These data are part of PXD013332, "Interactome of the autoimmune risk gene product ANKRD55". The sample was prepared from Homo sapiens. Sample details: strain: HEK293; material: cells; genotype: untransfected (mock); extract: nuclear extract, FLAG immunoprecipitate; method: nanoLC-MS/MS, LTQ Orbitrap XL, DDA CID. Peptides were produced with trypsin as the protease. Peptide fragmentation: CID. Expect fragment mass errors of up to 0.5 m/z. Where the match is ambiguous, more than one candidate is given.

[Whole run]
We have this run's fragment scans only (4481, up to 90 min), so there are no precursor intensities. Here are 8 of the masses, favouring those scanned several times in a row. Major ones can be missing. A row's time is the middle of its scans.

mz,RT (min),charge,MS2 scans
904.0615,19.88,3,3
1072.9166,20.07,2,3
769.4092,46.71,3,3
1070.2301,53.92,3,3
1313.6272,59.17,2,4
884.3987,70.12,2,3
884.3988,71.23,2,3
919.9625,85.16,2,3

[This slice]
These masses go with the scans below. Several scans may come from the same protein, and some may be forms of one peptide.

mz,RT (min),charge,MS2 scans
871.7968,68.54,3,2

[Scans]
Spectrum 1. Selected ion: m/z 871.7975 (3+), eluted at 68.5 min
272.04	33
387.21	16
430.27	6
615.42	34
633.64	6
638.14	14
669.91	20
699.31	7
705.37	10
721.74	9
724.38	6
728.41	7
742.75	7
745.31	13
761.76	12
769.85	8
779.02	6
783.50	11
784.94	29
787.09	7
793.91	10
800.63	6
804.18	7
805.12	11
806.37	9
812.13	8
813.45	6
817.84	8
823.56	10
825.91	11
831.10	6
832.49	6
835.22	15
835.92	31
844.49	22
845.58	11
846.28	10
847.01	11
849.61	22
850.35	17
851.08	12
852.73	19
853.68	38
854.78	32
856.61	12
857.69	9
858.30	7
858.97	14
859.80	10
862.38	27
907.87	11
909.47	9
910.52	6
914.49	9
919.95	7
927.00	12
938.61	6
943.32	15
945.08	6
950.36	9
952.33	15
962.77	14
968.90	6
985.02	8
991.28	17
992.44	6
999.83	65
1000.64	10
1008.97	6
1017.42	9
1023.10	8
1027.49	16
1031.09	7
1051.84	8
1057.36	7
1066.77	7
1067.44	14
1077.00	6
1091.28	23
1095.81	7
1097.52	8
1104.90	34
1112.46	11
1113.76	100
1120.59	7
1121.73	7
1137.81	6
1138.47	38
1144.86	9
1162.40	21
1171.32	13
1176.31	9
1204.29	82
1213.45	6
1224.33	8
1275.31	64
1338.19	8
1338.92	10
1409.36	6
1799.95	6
Peptide candidates: {"IVTDDLPVFMGLIGDLFPALDVPR": 0.15, "LTGRDFSHDDTLDVPTQVELLIK at M+1": 0.10, "VYALQPLDHEELELLQFQVTAR at M+1": 0.10, "none of these": 0.65}
More than one peptide fits the precursor and some of the fragments.
Ion assignments (top candidate):
y2 272.04
b15-H2O 2+ 784.94
b16 2+ 850.35
y9 1027.49
b8-H2O 835.22
b15 2+ 793.91
y8 914.49

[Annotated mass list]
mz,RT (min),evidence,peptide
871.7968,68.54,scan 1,IVTDDLPVFMGLIGDLFPALDVPR (only a guess)